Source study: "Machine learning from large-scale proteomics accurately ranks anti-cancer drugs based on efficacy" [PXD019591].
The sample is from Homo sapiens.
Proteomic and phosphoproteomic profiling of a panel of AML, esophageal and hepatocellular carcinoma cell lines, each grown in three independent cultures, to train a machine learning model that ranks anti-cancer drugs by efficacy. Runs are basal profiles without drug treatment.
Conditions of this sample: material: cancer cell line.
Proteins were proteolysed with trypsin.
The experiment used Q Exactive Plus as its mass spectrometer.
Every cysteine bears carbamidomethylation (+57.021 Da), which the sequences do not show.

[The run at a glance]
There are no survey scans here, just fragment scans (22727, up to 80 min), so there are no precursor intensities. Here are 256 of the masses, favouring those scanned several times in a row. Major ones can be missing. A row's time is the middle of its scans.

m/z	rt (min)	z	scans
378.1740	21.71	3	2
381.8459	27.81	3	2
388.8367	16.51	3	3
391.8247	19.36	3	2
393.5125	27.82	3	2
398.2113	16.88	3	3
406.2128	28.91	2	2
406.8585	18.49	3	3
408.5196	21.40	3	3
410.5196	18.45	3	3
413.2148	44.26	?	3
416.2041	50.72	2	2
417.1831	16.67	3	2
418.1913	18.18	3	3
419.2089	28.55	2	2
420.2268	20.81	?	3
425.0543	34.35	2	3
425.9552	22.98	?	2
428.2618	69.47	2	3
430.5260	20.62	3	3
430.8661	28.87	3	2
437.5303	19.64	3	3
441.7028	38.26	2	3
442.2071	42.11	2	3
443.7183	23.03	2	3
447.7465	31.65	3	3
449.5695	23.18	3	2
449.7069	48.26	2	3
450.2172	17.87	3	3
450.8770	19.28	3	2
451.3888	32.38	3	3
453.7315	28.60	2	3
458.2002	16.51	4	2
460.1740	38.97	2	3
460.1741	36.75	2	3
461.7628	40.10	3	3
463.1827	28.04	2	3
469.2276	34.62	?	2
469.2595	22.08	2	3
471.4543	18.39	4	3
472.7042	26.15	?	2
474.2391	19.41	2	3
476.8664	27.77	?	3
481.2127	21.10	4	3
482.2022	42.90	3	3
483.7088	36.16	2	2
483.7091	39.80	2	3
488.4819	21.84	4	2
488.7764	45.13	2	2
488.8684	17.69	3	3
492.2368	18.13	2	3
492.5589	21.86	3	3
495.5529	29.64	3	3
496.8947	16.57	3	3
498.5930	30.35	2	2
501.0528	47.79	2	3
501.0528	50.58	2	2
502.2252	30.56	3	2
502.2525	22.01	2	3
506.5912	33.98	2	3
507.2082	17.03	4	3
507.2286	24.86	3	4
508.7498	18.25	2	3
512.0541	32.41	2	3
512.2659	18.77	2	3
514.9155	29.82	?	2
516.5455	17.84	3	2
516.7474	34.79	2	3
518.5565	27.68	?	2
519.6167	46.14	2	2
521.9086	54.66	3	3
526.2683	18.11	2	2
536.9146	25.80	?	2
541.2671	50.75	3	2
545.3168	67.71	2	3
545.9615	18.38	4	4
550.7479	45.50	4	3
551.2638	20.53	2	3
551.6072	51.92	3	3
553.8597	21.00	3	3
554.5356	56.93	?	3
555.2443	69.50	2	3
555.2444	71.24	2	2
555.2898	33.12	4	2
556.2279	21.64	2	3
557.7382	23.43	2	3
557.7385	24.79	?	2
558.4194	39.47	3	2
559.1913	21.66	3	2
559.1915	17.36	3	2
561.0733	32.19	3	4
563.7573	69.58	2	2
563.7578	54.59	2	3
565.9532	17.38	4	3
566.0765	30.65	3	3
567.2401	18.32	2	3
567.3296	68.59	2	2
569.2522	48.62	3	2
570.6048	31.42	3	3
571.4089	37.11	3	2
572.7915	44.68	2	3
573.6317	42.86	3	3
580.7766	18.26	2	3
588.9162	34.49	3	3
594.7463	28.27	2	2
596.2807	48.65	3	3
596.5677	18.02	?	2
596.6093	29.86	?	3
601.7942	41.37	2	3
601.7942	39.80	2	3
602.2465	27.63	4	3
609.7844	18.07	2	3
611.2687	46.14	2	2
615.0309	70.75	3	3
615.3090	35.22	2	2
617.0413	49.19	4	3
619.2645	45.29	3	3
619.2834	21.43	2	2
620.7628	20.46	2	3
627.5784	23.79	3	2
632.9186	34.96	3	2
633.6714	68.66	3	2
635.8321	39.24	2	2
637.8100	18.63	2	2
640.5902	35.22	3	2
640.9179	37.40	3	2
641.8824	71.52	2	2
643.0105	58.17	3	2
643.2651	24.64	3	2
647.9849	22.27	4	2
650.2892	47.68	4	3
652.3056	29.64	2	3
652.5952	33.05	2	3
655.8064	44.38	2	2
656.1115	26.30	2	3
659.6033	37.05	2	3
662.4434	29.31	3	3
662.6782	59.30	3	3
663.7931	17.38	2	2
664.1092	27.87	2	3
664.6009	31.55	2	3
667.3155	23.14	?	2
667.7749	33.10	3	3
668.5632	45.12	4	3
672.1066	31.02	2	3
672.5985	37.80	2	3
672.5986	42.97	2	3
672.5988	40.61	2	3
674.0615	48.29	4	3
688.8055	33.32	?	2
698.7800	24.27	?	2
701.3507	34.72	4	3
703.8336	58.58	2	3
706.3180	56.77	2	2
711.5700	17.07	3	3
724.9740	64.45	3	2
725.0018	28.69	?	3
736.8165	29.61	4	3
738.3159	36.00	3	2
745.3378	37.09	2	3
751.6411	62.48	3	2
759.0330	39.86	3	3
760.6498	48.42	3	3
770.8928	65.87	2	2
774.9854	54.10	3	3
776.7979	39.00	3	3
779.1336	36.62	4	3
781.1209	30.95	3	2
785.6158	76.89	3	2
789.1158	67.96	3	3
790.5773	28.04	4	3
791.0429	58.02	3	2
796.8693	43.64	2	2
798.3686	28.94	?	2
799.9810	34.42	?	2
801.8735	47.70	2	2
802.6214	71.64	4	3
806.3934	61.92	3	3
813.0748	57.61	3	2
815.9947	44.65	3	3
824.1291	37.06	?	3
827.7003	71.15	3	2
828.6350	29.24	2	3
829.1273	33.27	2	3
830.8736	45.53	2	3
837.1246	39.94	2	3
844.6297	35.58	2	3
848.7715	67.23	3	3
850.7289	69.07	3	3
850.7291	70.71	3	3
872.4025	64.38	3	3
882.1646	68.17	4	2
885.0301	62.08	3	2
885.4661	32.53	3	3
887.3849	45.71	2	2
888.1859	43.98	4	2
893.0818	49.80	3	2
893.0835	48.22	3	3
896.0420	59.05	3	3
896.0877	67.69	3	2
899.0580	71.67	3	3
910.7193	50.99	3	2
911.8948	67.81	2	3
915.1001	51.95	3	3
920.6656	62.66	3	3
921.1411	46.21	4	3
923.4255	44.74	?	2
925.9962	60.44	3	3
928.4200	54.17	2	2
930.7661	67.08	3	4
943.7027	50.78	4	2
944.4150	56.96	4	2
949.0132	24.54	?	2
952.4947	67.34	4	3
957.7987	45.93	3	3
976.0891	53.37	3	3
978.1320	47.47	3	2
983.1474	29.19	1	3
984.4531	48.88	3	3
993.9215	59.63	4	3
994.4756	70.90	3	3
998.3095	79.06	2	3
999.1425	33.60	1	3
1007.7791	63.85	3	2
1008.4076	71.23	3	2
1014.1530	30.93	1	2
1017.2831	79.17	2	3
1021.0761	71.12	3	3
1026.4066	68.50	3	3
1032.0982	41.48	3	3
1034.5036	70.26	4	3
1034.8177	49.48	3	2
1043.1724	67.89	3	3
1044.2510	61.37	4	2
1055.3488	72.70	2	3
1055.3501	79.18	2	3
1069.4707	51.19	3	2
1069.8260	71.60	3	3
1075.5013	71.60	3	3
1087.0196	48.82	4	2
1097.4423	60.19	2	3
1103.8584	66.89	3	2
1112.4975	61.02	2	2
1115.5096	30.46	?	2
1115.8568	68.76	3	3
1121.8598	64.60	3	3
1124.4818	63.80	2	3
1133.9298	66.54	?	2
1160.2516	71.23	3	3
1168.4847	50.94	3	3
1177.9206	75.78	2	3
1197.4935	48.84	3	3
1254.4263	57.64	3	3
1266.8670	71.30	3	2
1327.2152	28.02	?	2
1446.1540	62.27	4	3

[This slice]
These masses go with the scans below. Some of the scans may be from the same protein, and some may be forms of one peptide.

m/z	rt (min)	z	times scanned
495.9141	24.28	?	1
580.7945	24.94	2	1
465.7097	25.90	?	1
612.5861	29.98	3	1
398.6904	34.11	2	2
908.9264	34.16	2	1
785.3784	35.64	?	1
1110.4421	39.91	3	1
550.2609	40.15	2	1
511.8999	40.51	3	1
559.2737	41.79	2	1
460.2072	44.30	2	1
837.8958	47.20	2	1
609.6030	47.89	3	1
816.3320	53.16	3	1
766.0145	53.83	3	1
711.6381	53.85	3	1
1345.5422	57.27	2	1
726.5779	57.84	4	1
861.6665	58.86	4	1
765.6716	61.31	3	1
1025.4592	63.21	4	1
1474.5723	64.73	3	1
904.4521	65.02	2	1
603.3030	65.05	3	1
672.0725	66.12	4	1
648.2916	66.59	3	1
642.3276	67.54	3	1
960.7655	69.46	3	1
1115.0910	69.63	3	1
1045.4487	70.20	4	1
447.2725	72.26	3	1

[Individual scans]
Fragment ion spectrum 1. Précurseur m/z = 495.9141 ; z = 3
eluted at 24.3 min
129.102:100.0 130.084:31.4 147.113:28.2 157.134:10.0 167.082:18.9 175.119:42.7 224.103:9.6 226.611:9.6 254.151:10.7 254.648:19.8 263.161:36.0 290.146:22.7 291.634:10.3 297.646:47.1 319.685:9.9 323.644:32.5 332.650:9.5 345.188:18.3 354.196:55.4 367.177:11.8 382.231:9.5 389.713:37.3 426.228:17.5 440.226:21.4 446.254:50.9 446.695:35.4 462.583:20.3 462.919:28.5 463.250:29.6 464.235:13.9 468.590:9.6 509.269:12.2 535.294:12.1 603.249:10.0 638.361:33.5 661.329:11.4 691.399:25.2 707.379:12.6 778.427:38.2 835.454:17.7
Peak annotations: 147.113: y1 | 691.399: y6 | 778.427: y7 | 389.713: y7++ | 835.454: y8 | 129.102: y1-H2O | 130.084: y1-NH3 | 440.226: b4-H3PO4 | 463.250: p-H3PO4+++
Proposed sequence: KQNS(ph)LGSSDTLKK
Match probability: 90%

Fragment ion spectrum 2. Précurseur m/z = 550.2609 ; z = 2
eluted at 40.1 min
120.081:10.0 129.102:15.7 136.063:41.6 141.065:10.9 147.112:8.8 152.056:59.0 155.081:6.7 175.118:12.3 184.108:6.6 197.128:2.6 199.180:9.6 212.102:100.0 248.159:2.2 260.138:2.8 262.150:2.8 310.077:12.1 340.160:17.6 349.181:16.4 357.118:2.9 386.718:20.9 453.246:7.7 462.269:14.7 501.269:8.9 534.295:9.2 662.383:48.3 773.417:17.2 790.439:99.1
Peak annotations: 175.118: y1 | 262.150: y2 | 349.181: y3 | 462.269: y4 | 662.383: y6 | 790.439: y7 | 310.077: b3 | 773.417: y7-NH3 | 386.718: y7-H2O++ | 141.065: b2-H3PO4 | 212.102: b3-H3PO4 | 340.160: b4-H3PO4 | 453.246: b5-H3PO4 | 501.269: p-H3PO4++
Proposed sequence: S(ph)AAQLSLSSR
Match probability: 99%

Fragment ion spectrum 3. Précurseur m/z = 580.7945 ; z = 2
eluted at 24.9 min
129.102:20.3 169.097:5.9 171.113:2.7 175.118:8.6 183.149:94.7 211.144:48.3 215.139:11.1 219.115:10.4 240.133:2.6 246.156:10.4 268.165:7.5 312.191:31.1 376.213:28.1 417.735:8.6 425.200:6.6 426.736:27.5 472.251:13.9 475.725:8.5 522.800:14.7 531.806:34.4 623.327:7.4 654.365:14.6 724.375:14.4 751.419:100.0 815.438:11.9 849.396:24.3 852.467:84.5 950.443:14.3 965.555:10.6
Peak annotations: 849.396: y7 | 425.200: y7++ | 950.443: y8 | 475.725: y8++ | 211.144: b2 | 312.191: b3 | 129.102: y1-H2O | 654.365: y6-H3PO4 | 751.419: y7-H3PO4 | 376.213: y7-H3PO4++ | 852.467: y8-H3PO4 | 426.736: y8-H3PO4++ | 965.555: y9-H3PO4 | 183.149: a2 | 531.806: p-H3PO4++ | 215.139: int(IT)
Proposed sequence: PITPPRNS(ph)AK
Match probability: 85%

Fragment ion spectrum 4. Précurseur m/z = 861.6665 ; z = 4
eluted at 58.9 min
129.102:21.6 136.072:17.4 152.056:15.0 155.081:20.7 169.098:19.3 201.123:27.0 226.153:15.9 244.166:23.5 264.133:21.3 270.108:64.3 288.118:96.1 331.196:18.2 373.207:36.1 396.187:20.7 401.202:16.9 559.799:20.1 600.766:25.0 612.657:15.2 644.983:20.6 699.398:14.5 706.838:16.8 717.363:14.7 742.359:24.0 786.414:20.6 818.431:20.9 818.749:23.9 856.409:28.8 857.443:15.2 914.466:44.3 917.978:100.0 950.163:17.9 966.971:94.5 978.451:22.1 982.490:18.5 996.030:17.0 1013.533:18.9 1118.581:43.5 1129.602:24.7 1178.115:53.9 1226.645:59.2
Peak annotations: 244.166: y2 | 331.196: y3 | 699.398: y7 | 1118.581: y11 | 559.799: y11++ | 966.971: y17++ | 644.983: y17+++ | 288.118: b3 | 401.202: b4 | 129.102: y1-H2O | 226.153: y2-H2O | 917.978: y17-H3PO4++ | 996.030: y19-H3PO4++ | 1129.602: y22-H3PO4++ | 1226.645: y24-H3PO4++ | 155.081: b2-H2O | 270.108: b3-H2O | 373.207: a4 | 169.098: int(PA)
Proposed sequence: ATDIPASAS(ph)PPPVAGVPFFKQS(ph)PGHQSPLASPK
Match probability: 70%
Other contenders: ATDIPAS(ph)ASPPPVAGVPFFKQS(ph)PGHQSPLASPK (confidence 15%)
Too few site-determining ions to place the modification firmly.

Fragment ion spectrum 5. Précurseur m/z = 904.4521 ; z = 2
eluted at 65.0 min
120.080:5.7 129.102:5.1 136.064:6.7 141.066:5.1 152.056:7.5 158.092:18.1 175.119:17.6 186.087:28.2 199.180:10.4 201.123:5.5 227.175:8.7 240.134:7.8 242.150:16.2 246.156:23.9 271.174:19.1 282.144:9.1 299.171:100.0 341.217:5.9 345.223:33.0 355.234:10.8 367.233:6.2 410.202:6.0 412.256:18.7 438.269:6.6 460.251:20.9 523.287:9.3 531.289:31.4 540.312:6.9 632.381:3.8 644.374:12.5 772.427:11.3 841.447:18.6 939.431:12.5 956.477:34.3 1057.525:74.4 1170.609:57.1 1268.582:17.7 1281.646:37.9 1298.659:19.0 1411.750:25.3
Peak annotations: 175.119: y1 | 246.156: y2 | 345.223: y3 | 460.251: y4 | 531.289: y5 | 644.374: y6 | 772.427: y7 | 939.431: y8 | 1268.582: y11 | 186.087: b2 | 299.171: b3 | 412.256: b4 | 540.312: b5 | 841.447: y8-H3PO4 | 956.477: y9-H3PO4 | 1057.525: y10-H3PO4 | 1170.609: y11-H3PO4 | 1298.659: y12-H3PO4 | 1411.750: y13-H3PO4 | 282.144: b3-NH3 | 523.287: b5-NH3 | 158.092: a2 | 271.174: a3 | 199.180: int(LL-CO) | 227.175: int(LL) | 242.150: int(LQ) | 355.234: int(LLQ)
Proposed sequence: NALLQLTDS(ph)QIADVAR
Match probability: 99%

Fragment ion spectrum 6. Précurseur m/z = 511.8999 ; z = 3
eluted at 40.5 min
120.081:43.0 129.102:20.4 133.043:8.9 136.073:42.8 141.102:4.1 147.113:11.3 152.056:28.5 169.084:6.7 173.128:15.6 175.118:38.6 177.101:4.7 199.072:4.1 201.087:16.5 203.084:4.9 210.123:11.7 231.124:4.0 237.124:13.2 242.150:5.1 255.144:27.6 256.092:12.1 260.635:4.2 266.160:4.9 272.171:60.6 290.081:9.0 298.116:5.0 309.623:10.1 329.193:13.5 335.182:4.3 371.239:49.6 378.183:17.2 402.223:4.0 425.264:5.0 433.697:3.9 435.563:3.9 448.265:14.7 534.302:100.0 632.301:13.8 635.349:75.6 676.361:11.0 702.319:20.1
Peak annotations: 175.118: y1 | 272.171: y2 | 371.239: y3 | 534.302: y4 | 635.349: y5 | 266.160: b2 | 255.144: y2-NH3 | 402.223: y7-H2O++ | 335.182: b3-H3PO4 | 448.265: b4-H3PO4 | 136.073: imm. Y
Proposed sequence: KHS(ph)LS(ph)SVTYVPR
Match probability: 45%
Other contenders: KHS(ph)LSS(ph)VTYVPR (confidence 40%); KHSLS(ph)S(ph)VTYVPR (confidence 10%)
Too few site-determining ions to place the modification firmly.

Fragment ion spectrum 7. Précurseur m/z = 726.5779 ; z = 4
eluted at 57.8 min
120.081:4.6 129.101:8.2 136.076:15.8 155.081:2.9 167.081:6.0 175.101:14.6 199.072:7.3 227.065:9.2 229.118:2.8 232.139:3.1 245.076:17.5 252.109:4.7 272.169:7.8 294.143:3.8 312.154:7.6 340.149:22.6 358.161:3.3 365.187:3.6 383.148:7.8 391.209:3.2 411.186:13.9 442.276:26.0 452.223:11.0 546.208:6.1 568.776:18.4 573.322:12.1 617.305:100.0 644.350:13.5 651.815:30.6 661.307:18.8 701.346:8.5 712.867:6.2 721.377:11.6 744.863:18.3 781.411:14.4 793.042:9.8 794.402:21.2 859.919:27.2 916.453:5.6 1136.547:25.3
Peak annotations: 232.139: y2 | 442.276: y4 | 573.322: y5 | 644.350: y6 | 781.411: y7 | 391.209: y7++ | 1136.547: y10 | 568.776: y10++ | 617.305: y11++ | 245.076: b2 | 358.161: b3 | 651.815: y12-H3PO4++ | 701.346: y13-H3PO4++ | 744.863: y14-H3PO4++ | 794.402: y15-H3PO4++ | 859.919: y16-H3PO4++ | 916.453: y17-H3PO4++ | 227.065: b2-H2O | 340.149: b3-H2O | 411.186: b4-H2O | 229.118: int(DL) | 252.109: int(NH) | 383.148: int(MNH) | 546.208: int(YMNH) | 136.076: imm. Y
Proposed sequence: EDLAYMNHIMVSVS(ph)PPEEHAMPIGR
Match probability: 98%

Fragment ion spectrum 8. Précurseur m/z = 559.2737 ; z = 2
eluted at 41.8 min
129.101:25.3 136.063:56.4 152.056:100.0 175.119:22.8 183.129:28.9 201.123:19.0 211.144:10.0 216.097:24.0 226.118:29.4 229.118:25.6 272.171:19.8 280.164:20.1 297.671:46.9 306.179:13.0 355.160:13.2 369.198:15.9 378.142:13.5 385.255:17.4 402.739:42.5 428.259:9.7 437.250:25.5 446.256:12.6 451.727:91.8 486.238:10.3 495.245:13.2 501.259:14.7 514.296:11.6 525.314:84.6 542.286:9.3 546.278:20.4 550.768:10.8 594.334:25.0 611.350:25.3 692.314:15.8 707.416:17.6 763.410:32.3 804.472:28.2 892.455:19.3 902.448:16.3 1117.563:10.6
Peak annotations: 175.119: y1 | 272.171: y2 | 525.314: y5 | 692.314: b6 | 594.334: b6-H3PO4 | 297.671: b6-H3PO4++ | 550.768: p-NH3++
Proposed sequence: KS(ph)EPAVGPPR
Match probability: 90%

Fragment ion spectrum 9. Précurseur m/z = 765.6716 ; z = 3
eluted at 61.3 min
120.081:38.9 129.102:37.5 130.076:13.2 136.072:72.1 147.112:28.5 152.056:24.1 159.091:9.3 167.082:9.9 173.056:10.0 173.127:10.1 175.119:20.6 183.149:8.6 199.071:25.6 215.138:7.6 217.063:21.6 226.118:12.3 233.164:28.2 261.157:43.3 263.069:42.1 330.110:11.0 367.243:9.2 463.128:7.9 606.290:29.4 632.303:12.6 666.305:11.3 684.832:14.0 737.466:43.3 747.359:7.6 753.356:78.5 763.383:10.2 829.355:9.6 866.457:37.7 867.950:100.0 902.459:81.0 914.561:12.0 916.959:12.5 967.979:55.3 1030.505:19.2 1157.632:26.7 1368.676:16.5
Peak annotations: 147.112: y1 | 606.290: y5 | 753.356: y6 | 684.832: y11++ | 867.950: y14++ | 263.069: b2 | 129.102: y1-H2O | 902.459: y15-H3PO4++ | 967.979: y16-H3PO4++ | 199.071: b2-CH4SO | 330.110: b3-CH4SO | 463.128: b4-H3PO4 | 226.118: int(PQ) | 233.164: int(LF-CO) | 261.157: int(LF) | 367.243: int(PLR) | 120.081: imm. F
Proposed sequence: M(ox)DMS(ph)PLRPQNYLFGCELK
Match probability: 90%

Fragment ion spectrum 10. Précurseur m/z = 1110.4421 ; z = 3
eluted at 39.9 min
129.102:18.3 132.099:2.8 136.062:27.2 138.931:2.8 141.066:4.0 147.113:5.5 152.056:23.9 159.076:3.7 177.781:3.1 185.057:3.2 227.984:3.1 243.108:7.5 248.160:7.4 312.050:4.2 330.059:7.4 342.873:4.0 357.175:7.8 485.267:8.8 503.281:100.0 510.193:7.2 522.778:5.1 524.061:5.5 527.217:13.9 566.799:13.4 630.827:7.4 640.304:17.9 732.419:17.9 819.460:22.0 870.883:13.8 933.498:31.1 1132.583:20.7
Peak annotations: 147.113: y1 | 248.160: y2 | 503.281: y5 | 732.419: y7 | 819.460: y8 | 933.498: y9 | 1132.583: y11 | 566.799: y11++ | 630.827: y13++ | 159.076: b2 | 129.102: y1-H2O | 485.267: y5-H2O | 141.066: b2-H2O | 527.217: b7-H3PO4 | 640.304: b8-H3PO4 | 243.108: int(QN) | 357.175: int(LQD)
Proposed sequence: GTGS(ph)GGQLQDLDCSSS(ph)DDEGAAQNSTKPSATK
Match probability: 20%
Other contenders: GTGS(ph)GGQLQDLDCSS(ph)SDDEGAAQNSTKPSATK (confidence 20%); GTGS(ph)GGQLQDLDCS(ph)SSDDEGAAQNSTKPSATK (confidence 20%)
Too few site-determining ions to place the modification firmly.

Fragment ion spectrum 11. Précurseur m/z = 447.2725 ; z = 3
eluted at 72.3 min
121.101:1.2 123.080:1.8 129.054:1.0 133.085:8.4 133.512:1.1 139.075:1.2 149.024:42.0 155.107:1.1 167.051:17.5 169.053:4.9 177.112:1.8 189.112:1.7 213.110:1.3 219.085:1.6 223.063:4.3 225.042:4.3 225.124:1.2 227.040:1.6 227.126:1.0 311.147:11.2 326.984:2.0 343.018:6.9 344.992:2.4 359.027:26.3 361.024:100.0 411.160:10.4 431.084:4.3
Peak annotations: none made
Proposed sequence: unidentified

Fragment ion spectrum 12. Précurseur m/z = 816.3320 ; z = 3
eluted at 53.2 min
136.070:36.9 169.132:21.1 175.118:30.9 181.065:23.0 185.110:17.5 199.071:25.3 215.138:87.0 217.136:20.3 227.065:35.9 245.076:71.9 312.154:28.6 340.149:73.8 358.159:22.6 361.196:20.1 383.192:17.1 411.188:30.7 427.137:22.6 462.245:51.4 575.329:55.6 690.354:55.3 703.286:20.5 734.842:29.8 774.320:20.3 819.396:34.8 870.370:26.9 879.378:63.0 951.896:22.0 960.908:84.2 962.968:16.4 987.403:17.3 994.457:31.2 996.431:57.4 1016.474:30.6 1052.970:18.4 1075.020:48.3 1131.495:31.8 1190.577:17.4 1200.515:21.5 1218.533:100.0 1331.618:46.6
Peak annotations: 175.118: y1 | 361.196: y2 | 462.245: y3 | 575.329: y4 | 690.354: y5 | 819.396: y6 | 245.076: b2 | 358.159: b3 | 1016.474: y8-H3PO4 | 1331.618: y11-H3PO4 | 734.842: y12-H3PO4++ | 879.378: y14-H3PO4++ | 960.908: y15-H3PO4++ | 996.431: y16-H3PO4++ | 1052.970: y17-H3PO4++ | 227.065: b2-H2O | 340.149: b3-H2O | 411.188: b4-H2O | 215.138: int(IT) | 427.137: int(CEH)
Proposed sequence: EDLAYCEHLSDS(ph)QEDITWR
Match probability: 98%

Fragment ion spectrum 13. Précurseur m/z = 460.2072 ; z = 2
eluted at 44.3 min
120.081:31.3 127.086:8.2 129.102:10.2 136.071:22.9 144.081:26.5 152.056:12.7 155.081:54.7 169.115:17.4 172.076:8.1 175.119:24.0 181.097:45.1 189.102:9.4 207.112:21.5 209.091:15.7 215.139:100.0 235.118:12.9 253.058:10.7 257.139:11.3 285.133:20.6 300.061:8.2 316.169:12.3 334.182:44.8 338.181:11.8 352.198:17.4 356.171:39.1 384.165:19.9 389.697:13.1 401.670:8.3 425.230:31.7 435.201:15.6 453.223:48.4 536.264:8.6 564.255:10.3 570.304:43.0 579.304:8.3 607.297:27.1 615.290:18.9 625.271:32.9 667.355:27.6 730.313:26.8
Peak annotations: 215.139: y2 | 352.198: y3 | 570.304: y5 | 667.355: y6 | 334.182: y6++ | 253.058: b2 | 401.670: b7++ | 155.081: b2-H3PO4 | 607.297: b6-H3PO4 | 356.171: int(AFH) | 453.223: int(PAFH) | 120.081: imm. F
Proposed sequence: AT(ph)PAFHPV
Match probability: 99%

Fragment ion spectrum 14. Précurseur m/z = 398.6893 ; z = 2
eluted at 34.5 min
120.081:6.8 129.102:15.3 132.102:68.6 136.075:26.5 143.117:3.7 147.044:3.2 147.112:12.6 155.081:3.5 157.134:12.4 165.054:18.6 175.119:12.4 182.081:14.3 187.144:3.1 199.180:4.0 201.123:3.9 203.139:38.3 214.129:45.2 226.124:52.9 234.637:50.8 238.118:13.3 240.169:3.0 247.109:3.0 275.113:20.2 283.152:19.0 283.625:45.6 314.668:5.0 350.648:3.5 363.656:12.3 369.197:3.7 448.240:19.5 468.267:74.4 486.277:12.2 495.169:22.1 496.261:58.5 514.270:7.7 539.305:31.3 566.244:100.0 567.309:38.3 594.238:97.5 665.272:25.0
Peak annotations: 132.102: y1 | 203.139: y2 | 214.129: b2 | 495.169: b4 | 594.238: b5 | 665.272: b6 | 283.152: b3-H3PO4 | 496.261: b5-H3PO4 | 566.244: a5
Proposed sequence: RGS(ph)NVAL
Match probability: 99%

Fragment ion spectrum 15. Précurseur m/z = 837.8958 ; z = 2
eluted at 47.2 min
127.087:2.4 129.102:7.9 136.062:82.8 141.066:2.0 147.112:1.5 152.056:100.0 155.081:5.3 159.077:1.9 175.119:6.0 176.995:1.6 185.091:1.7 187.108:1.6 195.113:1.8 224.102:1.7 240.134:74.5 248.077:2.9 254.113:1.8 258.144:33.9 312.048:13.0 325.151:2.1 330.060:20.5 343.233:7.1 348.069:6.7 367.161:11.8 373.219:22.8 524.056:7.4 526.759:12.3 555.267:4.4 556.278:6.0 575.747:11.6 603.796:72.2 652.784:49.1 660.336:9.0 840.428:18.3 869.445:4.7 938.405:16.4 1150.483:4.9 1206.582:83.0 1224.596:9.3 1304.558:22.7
Peak annotations: 175.119: y1 | 373.219: y3 | 938.405: y8 | 1150.483: y10 | 575.747: y10++ | 1304.558: y12 | 652.784: y12++ | 159.077: b2 | 258.144: b3 | 556.278: y5-H3PO4 | 840.428: y8-H3PO4 | 526.759: y10-H3PO4++ | 555.267: y11-H3PO4++ | 1206.582: y12-H3PO4 | 603.796: y12-H3PO4++ | 660.336: y13-H3PO4++ | 141.066: b2-H2O | 240.134: b3-H2O | 127.087: int(PG-CO) | 155.081: int(PG) | 187.108: int(SV) | 367.161: int(PGPD)
Proposed sequence: ASVLPGPDGNINS(ph)PTR
Match probability: 99%

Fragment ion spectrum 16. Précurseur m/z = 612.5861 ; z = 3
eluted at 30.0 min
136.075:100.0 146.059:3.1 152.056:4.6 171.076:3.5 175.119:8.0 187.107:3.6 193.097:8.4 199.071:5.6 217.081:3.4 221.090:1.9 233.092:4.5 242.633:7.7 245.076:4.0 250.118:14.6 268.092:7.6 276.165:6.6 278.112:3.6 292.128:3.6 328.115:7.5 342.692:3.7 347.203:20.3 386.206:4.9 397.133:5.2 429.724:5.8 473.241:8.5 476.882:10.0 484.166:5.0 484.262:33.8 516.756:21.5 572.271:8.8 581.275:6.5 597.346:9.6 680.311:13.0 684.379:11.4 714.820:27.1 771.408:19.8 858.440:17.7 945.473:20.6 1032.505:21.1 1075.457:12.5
Peak annotations: 175.119: y1 | 276.165: y2 | 347.203: y3 | 484.262: y4 | 242.633: y4++ | 597.346: y5 | 684.379: y6 | 342.692: y6++ | 771.408: y7 | 386.206: y7++ | 858.440: y8 | 429.724: y8++ | 945.473: y9 | 473.241: y9++ | 1032.505: y10 | 516.756: y10++ | 581.275: y11++ | 292.128: b3 | 572.271: y11-H2O++ | 680.311: y13-H3PO4++ | 193.097: int(GY-CO) | 199.071: int(ES-H2O) | 217.081: int(ES) | 221.090: int(GY) | 245.076: int(DE) | 136.075: imm. Y
Proposed sequence: AGYST(ph)DESSSSSLHATR
Match probability: 75%
Other contenders: AGYS(ph)TDESSSSSLHATR (confidence 20%)
Too few site-determining ions to place the modification firmly.

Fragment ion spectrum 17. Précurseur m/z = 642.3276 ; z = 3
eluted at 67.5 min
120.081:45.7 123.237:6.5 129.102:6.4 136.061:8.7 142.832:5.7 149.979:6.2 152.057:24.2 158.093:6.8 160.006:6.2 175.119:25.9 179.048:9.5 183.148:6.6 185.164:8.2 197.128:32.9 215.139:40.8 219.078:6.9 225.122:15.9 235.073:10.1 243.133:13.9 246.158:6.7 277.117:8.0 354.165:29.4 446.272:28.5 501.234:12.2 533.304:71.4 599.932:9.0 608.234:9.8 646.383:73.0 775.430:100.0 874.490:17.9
Peak annotations: 175.119: y1 | 246.158: y2 | 446.272: y4 | 533.304: y5 | 646.383: y6 | 775.430: y7 | 874.490: y8 | 243.133: b2 | 158.093: y1-NH3 | 225.122: b2-H2O | 354.165: b3-H2O | 501.234: b4-H2O | 215.139: a2 | 219.078: int(M(ox)A) | 235.073: int(SM(ox)) | 277.117: int(EF) | 120.081: imm. F
Proposed sequence: ELEFLSM(ox)ANVELSSLAR
Match probability: 99%

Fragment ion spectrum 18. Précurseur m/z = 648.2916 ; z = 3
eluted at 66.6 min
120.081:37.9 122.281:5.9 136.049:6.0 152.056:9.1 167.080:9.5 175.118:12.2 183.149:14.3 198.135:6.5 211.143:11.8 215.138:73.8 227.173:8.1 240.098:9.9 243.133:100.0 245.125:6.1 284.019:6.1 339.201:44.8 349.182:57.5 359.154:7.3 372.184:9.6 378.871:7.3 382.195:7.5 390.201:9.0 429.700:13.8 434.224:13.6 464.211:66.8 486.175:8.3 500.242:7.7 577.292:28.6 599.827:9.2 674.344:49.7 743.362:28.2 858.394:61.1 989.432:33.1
Peak annotations: 175.118: y1 | 349.182: y3 | 464.211: y4 | 577.292: y5 | 674.344: y6 | 243.133: b2 | 390.201: b3 | 245.125: y2-NH3 | 743.362: y7-H3PO4 | 858.394: y8-H3PO4 | 429.700: y8-H3PO4++ | 989.432: y9-H3PO4 | 215.138: a2 | 183.149: int(PL-CO) | 211.143: int(PL) | 339.201: int(PLQ) | 120.081: imm. F
Proposed sequence: LEFPLQQMDS(ph)PLDSSR
Match probability: 99%

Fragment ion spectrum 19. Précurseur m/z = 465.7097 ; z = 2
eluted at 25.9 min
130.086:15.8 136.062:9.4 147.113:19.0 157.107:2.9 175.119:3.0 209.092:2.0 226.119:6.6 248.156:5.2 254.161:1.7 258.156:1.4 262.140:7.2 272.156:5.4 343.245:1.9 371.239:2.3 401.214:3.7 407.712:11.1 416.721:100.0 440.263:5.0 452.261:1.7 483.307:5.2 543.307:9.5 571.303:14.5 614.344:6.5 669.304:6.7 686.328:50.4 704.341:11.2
Peak annotations: 147.113: y1 | 262.140: y2 | 258.156: b2 | 371.239: b3 | 130.086: y1-NH3 | 440.263: b4-H3PO4 | 571.303: b5-H3PO4 | 686.328: b6-H3PO4 | 343.245: a3 | 416.721: p-H3PO4++
Proposed sequence: RTLS(ph)MDK
Match probability: 99%

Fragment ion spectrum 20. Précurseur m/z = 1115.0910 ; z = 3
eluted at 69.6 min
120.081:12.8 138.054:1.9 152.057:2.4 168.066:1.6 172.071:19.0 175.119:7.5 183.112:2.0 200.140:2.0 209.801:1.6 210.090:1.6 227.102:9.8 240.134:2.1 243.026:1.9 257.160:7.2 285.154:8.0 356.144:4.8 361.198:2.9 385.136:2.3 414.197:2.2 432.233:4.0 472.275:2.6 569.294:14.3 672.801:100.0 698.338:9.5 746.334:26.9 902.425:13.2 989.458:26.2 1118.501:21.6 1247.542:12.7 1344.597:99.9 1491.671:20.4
Peak annotations: 175.119: y1 | 361.198: y2 | 432.233: y3 | 569.294: y4 | 698.338: y5 | 902.425: y7 | 989.458: y8 | 1118.501: y9 | 1247.542: y10 | 1344.597: y11 | 672.801: y11++ | 1491.671: y12 | 746.334: y12++ | 172.071: b2 | 285.154: b3 | 414.197: b4 | 257.160: a3 | 227.102: int(PE) | 356.144: int(PEE) | 120.081: imm. F
Proposed sequence: GNIETS(ph)S(ph)EDEDDTADLFPEESGFEHAWR
Match probability: 25%
Other contenders: GNIET(ph)SS(ph)EDEDDTADLFPEESGFEHAWR (confidence 15%); GNIET(ph)S(ph)SEDEDDTADLFPEESGFEHAWR (confidence 15%); GNIETS(ph)SEDEDDT(ph)ADLFPEESGFEHAWR (confidence 15%)
Too few site-determining ions to place the modification firmly.

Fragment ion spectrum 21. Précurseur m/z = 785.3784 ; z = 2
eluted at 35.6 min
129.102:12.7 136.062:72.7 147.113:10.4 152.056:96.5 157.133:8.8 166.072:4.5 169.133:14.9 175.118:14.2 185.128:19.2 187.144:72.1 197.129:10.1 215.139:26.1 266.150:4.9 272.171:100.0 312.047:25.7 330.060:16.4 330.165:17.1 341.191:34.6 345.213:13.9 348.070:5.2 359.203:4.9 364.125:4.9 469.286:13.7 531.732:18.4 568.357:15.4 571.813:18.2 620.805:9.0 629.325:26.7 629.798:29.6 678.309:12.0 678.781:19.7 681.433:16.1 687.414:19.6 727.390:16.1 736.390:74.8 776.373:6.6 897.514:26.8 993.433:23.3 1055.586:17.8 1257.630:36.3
Peak annotations: 175.118: y1 | 272.171: y2 | 620.805: y11++ | 678.309: y12++ | 215.139: b2 | 330.165: b3 | 341.191: y3-H3PO4 | 469.286: y4-H3PO4 | 568.357: y5-H3PO4 | 681.433: y6-H3PO4 | 897.514: y8-H3PO4 | 1055.586: y10-H3PO4 | 571.813: y11-H3PO4++ | 1257.630: y12-H3PO4 | 629.325: y12-H3PO4++ | 197.129: b2-H2O | 187.144: a2 | 736.390: p-H3PO4++ | 776.373: p-H2O++
Proposed sequence: TLDSGTSEIVKS(ph)PR
Match probability: 99%

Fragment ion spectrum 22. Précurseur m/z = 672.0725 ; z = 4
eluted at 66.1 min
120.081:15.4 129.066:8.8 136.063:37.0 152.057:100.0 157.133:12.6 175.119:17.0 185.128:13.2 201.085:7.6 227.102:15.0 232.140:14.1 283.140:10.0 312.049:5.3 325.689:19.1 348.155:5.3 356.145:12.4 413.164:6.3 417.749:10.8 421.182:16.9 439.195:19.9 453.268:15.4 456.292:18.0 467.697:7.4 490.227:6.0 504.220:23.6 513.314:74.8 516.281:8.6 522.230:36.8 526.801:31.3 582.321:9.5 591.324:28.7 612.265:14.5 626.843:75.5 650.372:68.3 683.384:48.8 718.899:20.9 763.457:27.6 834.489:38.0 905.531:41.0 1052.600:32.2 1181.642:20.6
Peak annotations: 175.119: y1 | 456.292: y4 | 513.314: y5 | 650.372: y6 | 325.689: y6++ | 763.457: y7 | 834.489: y8 | 417.749: y8++ | 905.531: y9 | 453.268: y9++ | 1052.600: y10 | 526.801: y10++ | 1181.642: y11 | 591.324: y11++ | 626.843: y12++ | 683.384: y13++ | 718.899: y14++ | 582.321: y11-H2O++ | 439.195: b5-H3PO4 | 129.066: int(GA) | 157.133: int(AL-CO) | 185.128: int(AL) | 201.085: int(AE) | 227.102: int(PE) | 283.140: int(PGQ) | 348.155: int(AEF) | 356.145: int(PEE) | 413.164: int(PEEG) | 612.265: int(PEEGAQ) | 120.081: imm. F
Proposed sequence: SS(ph)PGQTPEEGAQALAEFAALHGPALR
Match probability: 80%
Other contenders: S(ph)SPGQTPEEGAQALAEFAALHGPALR (confidence 10%); SSPGQT(ph)PEEGAQALAEFAALHGPALR (confidence 10%)
Too few site-determining ions to place the modification firmly.

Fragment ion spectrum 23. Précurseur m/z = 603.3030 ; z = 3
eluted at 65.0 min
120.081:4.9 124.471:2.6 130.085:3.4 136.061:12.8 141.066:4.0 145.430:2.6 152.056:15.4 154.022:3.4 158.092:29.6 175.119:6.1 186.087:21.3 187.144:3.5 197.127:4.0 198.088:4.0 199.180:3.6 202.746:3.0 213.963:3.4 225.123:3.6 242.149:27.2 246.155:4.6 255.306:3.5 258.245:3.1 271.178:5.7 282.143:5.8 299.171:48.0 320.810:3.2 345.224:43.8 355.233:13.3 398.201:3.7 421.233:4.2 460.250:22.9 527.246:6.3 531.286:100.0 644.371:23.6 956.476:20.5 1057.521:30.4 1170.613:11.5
The same neutral mass as scan 5, in a different charge state and at about the same time. Shared peaks include scan 5's b2, b3, y1, y2, y3, y4, y5 and y6.
Peak annotations: 175.119: y1 | 246.155: y2 | 345.224: y3 | 460.250: y4 | 531.286: y5 | 644.371: y6 | 186.087: b2 | 299.171: b3 | 421.233: y8-H3PO4++ | 956.476: y9-H3PO4 | 1057.521: y10-H3PO4 | 1170.613: y11-H3PO4 | 282.143: b3-NH3 | 158.092: a2 | 271.178: a3 | 242.149: int(LQ) | 355.233: int(LLQ)
Proposed sequence: NALLQLTDS(ph)QIADVAR
Match probability: 95%

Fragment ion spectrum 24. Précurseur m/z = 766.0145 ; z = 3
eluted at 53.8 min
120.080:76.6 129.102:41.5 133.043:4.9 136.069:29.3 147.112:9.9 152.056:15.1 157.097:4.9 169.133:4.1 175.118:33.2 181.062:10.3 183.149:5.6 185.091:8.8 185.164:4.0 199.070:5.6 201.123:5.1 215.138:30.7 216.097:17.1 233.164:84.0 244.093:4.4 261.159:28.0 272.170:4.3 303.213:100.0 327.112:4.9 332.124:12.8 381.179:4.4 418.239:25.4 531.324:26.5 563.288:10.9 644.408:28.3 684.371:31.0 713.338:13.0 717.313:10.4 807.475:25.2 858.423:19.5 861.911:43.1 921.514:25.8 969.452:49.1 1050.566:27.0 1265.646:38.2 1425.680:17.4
Peak annotations: 175.118: y1 | 303.213: y2 | 418.239: y3 | 531.324: y4 | 644.408: y5 | 807.475: y6 | 921.514: y7 | 1050.566: y8 | 1265.646: y10 | 1425.680: y11 | 713.338: y11++ | 261.159: b2 | 861.911: y14-H3PO4++ | 969.452: y16-H3PO4++ | 233.164: a2 | 216.097: int(SQ) | 244.093: int(QD) | 120.080: imm. F | 133.043: imm. C(cam)
Proposed sequence: IFSQDS(ph)LCSQENYIIDKR
Match probability: 95%
Other contenders: IFS(ph)QDSLCSQENYIIDKR (confidence 5%)
Too few site-determining ions to place the modification firmly.

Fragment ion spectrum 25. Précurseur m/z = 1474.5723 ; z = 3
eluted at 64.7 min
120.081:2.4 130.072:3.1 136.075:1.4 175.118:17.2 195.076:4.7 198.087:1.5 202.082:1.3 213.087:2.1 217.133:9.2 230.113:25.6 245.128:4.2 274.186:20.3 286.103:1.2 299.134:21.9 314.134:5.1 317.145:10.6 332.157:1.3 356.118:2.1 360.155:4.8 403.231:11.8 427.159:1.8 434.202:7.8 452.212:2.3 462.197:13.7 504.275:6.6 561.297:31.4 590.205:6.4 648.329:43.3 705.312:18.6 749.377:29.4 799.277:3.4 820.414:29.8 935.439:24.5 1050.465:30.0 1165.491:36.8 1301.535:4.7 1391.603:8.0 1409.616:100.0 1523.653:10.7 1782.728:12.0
Peak annotations: 175.118: y1 | 274.186: y2 | 403.231: y3 | 504.275: y4 | 561.297: y5 | 648.329: y6 | 749.377: y7 | 820.414: y8 | 935.439: y9 | 1050.465: y10 | 1165.491: y11 | 1409.616: y13 | 705.312: y13++ | 1523.653: y14 | 1782.728: y17 | 1301.535: y25++ | 230.113: b2 | 317.145: b3 | 1391.603: y13-H2O | 213.087: b2-NH3 | 299.134: b3-H2O | 462.197: b4-H2O | 202.082: int(SN) | 217.133: int(PF-CO) | 245.128: int(PF) | 314.134: int(PTD) | 332.157: int(PFS) | 360.155: int(PFD) | 590.205: int(PFDDD) | 120.081: imm. F | 136.075: imm. Y
Proposed sequence: TQSYPTDWS(ph)DDESNNPFSSTDANGDSNPFDDDATSGTEVR
Match probability: 35%
Other contenders: TQSYPTDWSDDES(ph)NNPFSSTDANGDSNPFDDDATSGTEVR (confidence 25%); TQSYPT(ph)DWSDDESNNPFSSTDANGDSNPFDDDATSGTEVR (confidence 20%)
Too few site-determining ions to place the modification firmly.

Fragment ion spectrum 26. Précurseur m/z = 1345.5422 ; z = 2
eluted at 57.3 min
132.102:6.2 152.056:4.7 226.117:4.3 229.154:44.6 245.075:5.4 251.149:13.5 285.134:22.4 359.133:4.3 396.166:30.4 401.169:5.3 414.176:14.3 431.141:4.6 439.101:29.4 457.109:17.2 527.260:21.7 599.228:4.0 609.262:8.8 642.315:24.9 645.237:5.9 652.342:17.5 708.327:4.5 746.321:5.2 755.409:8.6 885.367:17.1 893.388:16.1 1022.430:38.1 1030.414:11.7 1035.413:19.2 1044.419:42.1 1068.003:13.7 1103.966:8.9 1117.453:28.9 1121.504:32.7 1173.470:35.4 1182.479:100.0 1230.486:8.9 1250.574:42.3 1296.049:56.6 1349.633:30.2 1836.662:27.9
Peak annotations: 132.102: y1 | 229.154: y2 | 642.315: y5 | 755.409: y6 | 1250.574: y10 | 1349.633: y11 | 401.169: b4 | 645.237: b6 | 1044.419: b19-H3PO4++ | 1182.479: b21-H3PO4++ | 396.166: int(HFE-H2O) | 414.176: int(HFE) | 431.141: int(GEDE) | 527.260: int(IHFE)
Proposed sequence: VGEDEDGS(ph)DEEVVHNEDIHFEPI
Match probability: 90%

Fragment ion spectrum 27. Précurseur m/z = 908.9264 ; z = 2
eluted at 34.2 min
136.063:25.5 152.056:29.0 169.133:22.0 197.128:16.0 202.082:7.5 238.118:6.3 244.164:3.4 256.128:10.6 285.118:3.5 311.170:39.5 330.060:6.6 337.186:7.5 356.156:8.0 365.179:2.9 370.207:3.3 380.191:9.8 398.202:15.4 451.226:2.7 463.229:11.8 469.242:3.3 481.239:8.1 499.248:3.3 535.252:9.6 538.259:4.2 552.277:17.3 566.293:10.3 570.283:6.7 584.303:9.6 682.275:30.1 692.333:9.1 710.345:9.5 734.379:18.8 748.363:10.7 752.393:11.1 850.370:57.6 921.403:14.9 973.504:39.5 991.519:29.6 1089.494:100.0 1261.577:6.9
Peak annotations: 244.164: y2 | 682.275: y6 | 850.370: y8 | 921.403: y9 | 1089.494: y11 | 1261.577: y13 | 256.128: b3 | 469.242: b5 | 584.303: y6-H3PO4 | 752.393: y8-H3PO4 | 991.519: y11-H3PO4 | 238.118: b3-H2O | 337.186: b4-H2O | 451.226: b5-H2O | 538.259: b6-H2O | 710.345: b8-H2O | 169.133: int(PV-CO) | 197.128: int(PV) | 202.082: int(NS) | 311.170: int(PVN) | 398.202: int(PVNS) | 499.248: int(PVNST) | 570.283: int(PVNSTA)
Proposed sequence: SAPVNSTAPAAPAPSSS(ph)PK
Match probability: 60%
Other contenders: SAPVNSTAPAAPAPSS(ph)SPK (confidence 20%); SAPVNSTAPAAPAPS(ph)SSPK (confidence 10%)
Too few site-determining ions to place the modification firmly.

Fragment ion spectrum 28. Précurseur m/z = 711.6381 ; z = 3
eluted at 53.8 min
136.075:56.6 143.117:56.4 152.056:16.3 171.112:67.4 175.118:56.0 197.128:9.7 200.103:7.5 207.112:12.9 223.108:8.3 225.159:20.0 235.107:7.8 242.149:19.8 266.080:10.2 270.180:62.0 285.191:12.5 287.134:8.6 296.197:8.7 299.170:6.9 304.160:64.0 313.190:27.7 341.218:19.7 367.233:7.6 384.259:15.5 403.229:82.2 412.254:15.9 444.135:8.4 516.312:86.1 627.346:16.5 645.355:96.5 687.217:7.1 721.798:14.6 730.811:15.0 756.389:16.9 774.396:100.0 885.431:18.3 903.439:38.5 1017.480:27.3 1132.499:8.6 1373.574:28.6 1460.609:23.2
Peak annotations: 175.118: y1 | 304.160: y2 | 403.229: y3 | 516.312: y4 | 645.355: y5 | 774.396: y6 | 903.439: y7 | 1017.480: y8 | 1132.499: y9 | 171.112: b2 | 270.180: b3 | 341.218: b4 | 412.254: b5 | 287.134: y2-NH3 | 627.346: y5-H2O | 756.389: y6-H2O | 885.431: y7-H2O | 1373.574: y12-H3PO4 | 1460.609: y13-H3PO4 | 730.811: y13-H3PO4++ | 143.117: a2 | 384.259: a5 | 207.112: int(AY-CO) | 235.107: int(AY) | 242.149: int(VAA) | 136.075: imm. Y
Proposed sequence: GLVAAYSGDS(ph)DNEEELVER
Match probability: 85%
Other contenders: GLVAAYS(ph)GDSDNEEELVER (confidence 15%)
Too few site-determining ions to place the modification firmly.

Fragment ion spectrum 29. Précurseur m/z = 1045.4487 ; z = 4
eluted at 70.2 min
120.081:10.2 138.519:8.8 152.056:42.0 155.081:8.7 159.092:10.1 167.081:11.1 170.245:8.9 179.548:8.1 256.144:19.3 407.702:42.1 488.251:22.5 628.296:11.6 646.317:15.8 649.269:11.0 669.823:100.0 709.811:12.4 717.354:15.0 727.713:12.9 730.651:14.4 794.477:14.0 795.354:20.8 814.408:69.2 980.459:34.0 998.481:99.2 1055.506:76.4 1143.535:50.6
Peak annotations: none made
Proposed sequence: no peptide assigned

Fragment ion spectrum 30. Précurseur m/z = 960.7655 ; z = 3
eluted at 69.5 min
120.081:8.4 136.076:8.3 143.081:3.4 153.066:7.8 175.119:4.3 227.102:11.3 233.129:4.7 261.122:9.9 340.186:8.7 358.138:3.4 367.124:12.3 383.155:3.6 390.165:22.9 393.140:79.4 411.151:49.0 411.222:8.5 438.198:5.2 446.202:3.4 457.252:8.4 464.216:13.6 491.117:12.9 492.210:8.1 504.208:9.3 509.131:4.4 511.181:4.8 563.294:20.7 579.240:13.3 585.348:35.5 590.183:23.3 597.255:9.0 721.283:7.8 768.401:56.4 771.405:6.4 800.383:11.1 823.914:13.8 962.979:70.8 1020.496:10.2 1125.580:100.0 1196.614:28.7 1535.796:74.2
Peak annotations: 175.119: y1 | 457.252: y4 | 585.348: y5 | 771.405: y7 | 1125.580: y10 | 563.294: y10++ | 1196.614: y11 | 1535.796: y14 | 768.401: y14++ | 962.979: y17++ | 509.131: b4 | 823.914: y15-H2O++ | 411.151: b4-H3PO4 | 491.117: b4-H2O | 590.183: b5-H2O | 597.255: b6-H3PO4 | 143.081: int(AA) | 227.102: int(EP) | 233.129: int(PY-CO) | 261.122: int(PY) | 340.186: int(PEL) | 390.165: int(PYE) | 411.222: int(PELA) | 446.202: int(SFNP) | 504.208: int(NPYE) | 120.081: imm. F | 136.076: imm. Y
Proposed sequence: (pyro)-QES(ph)TVSFNPYEPELAPWAADKGPQR
Match probability: 65%
Other contenders: (pyro)-QEST(ph)VSFNPYEPELAPWAADKGPQR (confidence 25%)
Too few site-determining ions to place the modification firmly.

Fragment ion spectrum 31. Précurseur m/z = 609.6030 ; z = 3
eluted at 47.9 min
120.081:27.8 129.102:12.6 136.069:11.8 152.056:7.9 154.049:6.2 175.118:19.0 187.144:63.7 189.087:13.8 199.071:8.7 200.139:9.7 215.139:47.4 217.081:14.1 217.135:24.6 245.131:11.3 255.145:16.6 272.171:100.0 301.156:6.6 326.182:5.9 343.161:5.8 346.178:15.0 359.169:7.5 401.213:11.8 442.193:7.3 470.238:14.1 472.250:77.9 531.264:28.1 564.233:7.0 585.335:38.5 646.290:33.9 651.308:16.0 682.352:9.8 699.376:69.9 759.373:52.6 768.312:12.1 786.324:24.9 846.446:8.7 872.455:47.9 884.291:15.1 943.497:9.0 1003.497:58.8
Peak annotations: 175.118: y1 | 272.171: y2 | 401.213: y3 | 472.250: y4 | 585.335: y5 | 699.376: y6 | 846.446: y7 | 943.497: y8 | 217.081: b2 | 255.145: y2-NH3 | 682.352: y6-NH3 | 199.071: b2-H2O | 786.324: b7-H3PO4 | 442.193: b8-H3PO4++ | 189.087: a2 | 359.169: int(PFN) | 120.081: imm. F
Proposed sequence: SES(ph)QKEDPFNIAEPR
Match probability: 85%
Other contenders: S(ph)ESQKEDPFNIAEPR (confidence 10%)
Too few site-determining ions to place the modification firmly.

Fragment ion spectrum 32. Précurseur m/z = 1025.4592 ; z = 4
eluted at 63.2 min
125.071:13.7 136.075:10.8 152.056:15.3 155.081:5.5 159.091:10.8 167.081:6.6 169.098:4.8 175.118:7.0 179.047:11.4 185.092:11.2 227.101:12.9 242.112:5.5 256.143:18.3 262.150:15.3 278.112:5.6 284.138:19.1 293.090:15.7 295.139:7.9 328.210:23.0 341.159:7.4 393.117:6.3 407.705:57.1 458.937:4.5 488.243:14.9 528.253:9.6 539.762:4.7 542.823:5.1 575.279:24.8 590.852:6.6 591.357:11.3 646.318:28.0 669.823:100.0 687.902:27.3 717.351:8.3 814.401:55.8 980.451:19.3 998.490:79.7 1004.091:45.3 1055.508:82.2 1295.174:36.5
Peak annotations: 175.118: y1 | 262.150: y2 | 488.243: y4 | 575.279: y5 | 646.318: y6 | 717.351: y7 | 814.401: y8 | 407.705: y8++ | 998.490: y10 | 1055.508: y11 | 528.253: y11++ | 669.823: y13++ | 980.451: b9-NH3 | 155.081: int(GP) | 167.081: int(PS-H2O) | 169.098: int(PA) | 185.092: int(PS) | 227.101: int(PE) | 242.112: int(GPS) | 256.143: int(PW-CO) | 284.138: int(PW) | 341.159: int(PWG) | 159.091: imm. W
Proposed sequence: QSHFPETLGPPSASS(ph)PESPVLAAS(ph)PEPWGPSPAASPESR
Match probability: 20%
Other contenders: QSHFPETLGPPSASS(ph)PES(ph)PVLAASPEPWGPSPAASPESR (confidence 20%); QSHFPETLGPPSASSPES(ph)PVLAAS(ph)PEPWGPSPAASPESR (confidence 15%); QSHFPETLGPPSAS(ph)SPESPVLAAS(ph)PEPWGPSPAASPESR (confidence 5%)
Too few site-determining ions to place the modification firmly.

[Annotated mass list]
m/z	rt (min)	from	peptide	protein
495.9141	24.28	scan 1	KQNS(ph)LGSSDTLKK	LYST
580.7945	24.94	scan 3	PITPPRNS(ph)AK	-
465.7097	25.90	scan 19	RTLS(ph)MDK	PFKL
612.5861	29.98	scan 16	AGYST(ph)DESSSSSLHATR (site uncertain)	FXR2
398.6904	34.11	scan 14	RGS(ph)NVAL	PTPN7
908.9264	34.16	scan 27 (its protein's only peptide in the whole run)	SAPVNSTAPAAPAPSSS(ph)PK (site uncertain)	ZNF592 (rests on one peptide)
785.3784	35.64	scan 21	TLDSGTSEIVKS(ph)PR	ESF1
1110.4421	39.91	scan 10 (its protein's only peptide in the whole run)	GTGS(ph)GGQLQDLDCSSS(ph)DDEGAAQNSTKPSATK (only a guess)	SRPRA, if the peptide is right (rests on one peptide)
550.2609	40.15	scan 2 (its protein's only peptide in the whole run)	S(ph)AAQLSLSSR	PTGES2 (rests on one peptide)
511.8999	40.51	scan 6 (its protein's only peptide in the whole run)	KHS(ph)LS(ph)SVTYVPR (site uncertain)	CYSLTR1 (rests on one peptide)
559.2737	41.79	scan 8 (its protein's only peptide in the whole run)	KS(ph)EPAVGPPR	SORBS2 (rests on one peptide)
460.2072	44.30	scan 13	AT(ph)PAFHPV	ITSN2
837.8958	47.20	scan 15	ASVLPGPDGNINS(ph)PTR	POGZ
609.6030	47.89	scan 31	SES(ph)QKEDPFNIAEPR (site uncertain)	ZNF281
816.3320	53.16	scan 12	EDLAYCEHLSDS(ph)QEDITWR	BAZ2A
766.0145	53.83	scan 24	IFSQDS(ph)LCSQENYIIDKR (site uncertain)	R3HDM1
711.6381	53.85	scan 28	GLVAAYSGDS(ph)DNEEELVER (site uncertain)	RBM5
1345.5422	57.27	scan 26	VGEDEDGS(ph)DEEVVHNEDIHFEPI	RANBP2
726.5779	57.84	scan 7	EDLAYMNHIMVSVS(ph)PPEEHAMPIGR	ETV6
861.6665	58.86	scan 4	ATDIPASAS(ph)PPPVAGVPFFKQS(ph)PGHQSPLASPK (site uncertain)	ZNF687
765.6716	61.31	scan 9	M(ox)DMS(ph)PLRPQNYLFGCELK	NPM1
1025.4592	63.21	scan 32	QSHFPETLGPPSASS(ph)PESPVLAAS(ph)PEPWGPSPAASPESR (only a guess)	CHAMP1, if the peptide is right
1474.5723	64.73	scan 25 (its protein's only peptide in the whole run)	TQSYPTDWS(ph)DDESNNPFSSTDANGDSNPFDDDATSGTEVR (only a guess)	PACSIN2 (or a close relative), if the peptide is right (rests on one peptide)
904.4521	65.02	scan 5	NALLQLTDS(ph)QIADVAR	SNRNP200
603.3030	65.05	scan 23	NALLQLTDS(ph)QIADVAR	SNRNP200
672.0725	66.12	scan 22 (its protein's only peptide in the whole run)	SS(ph)PGQTPEEGAQALAEFAALHGPALR (site uncertain)	TTLL12 (rests on one peptide)
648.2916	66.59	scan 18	LEFPLQQMDS(ph)PLDSSR	EIF2B5
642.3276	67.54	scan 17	ELEFLSM(ox)ANVELSSLAR	ANP32E
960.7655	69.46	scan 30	(pyro)-QES(ph)TVSFNPYEPELAPWAADKGPQR (site uncertain)	SYK
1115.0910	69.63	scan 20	GNIETS(ph)S(ph)EDEDDTADLFPEESGFEHAWR (only a guess)	ESF1, if the peptide is right
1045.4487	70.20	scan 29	unknown	-
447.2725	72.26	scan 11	unknown	-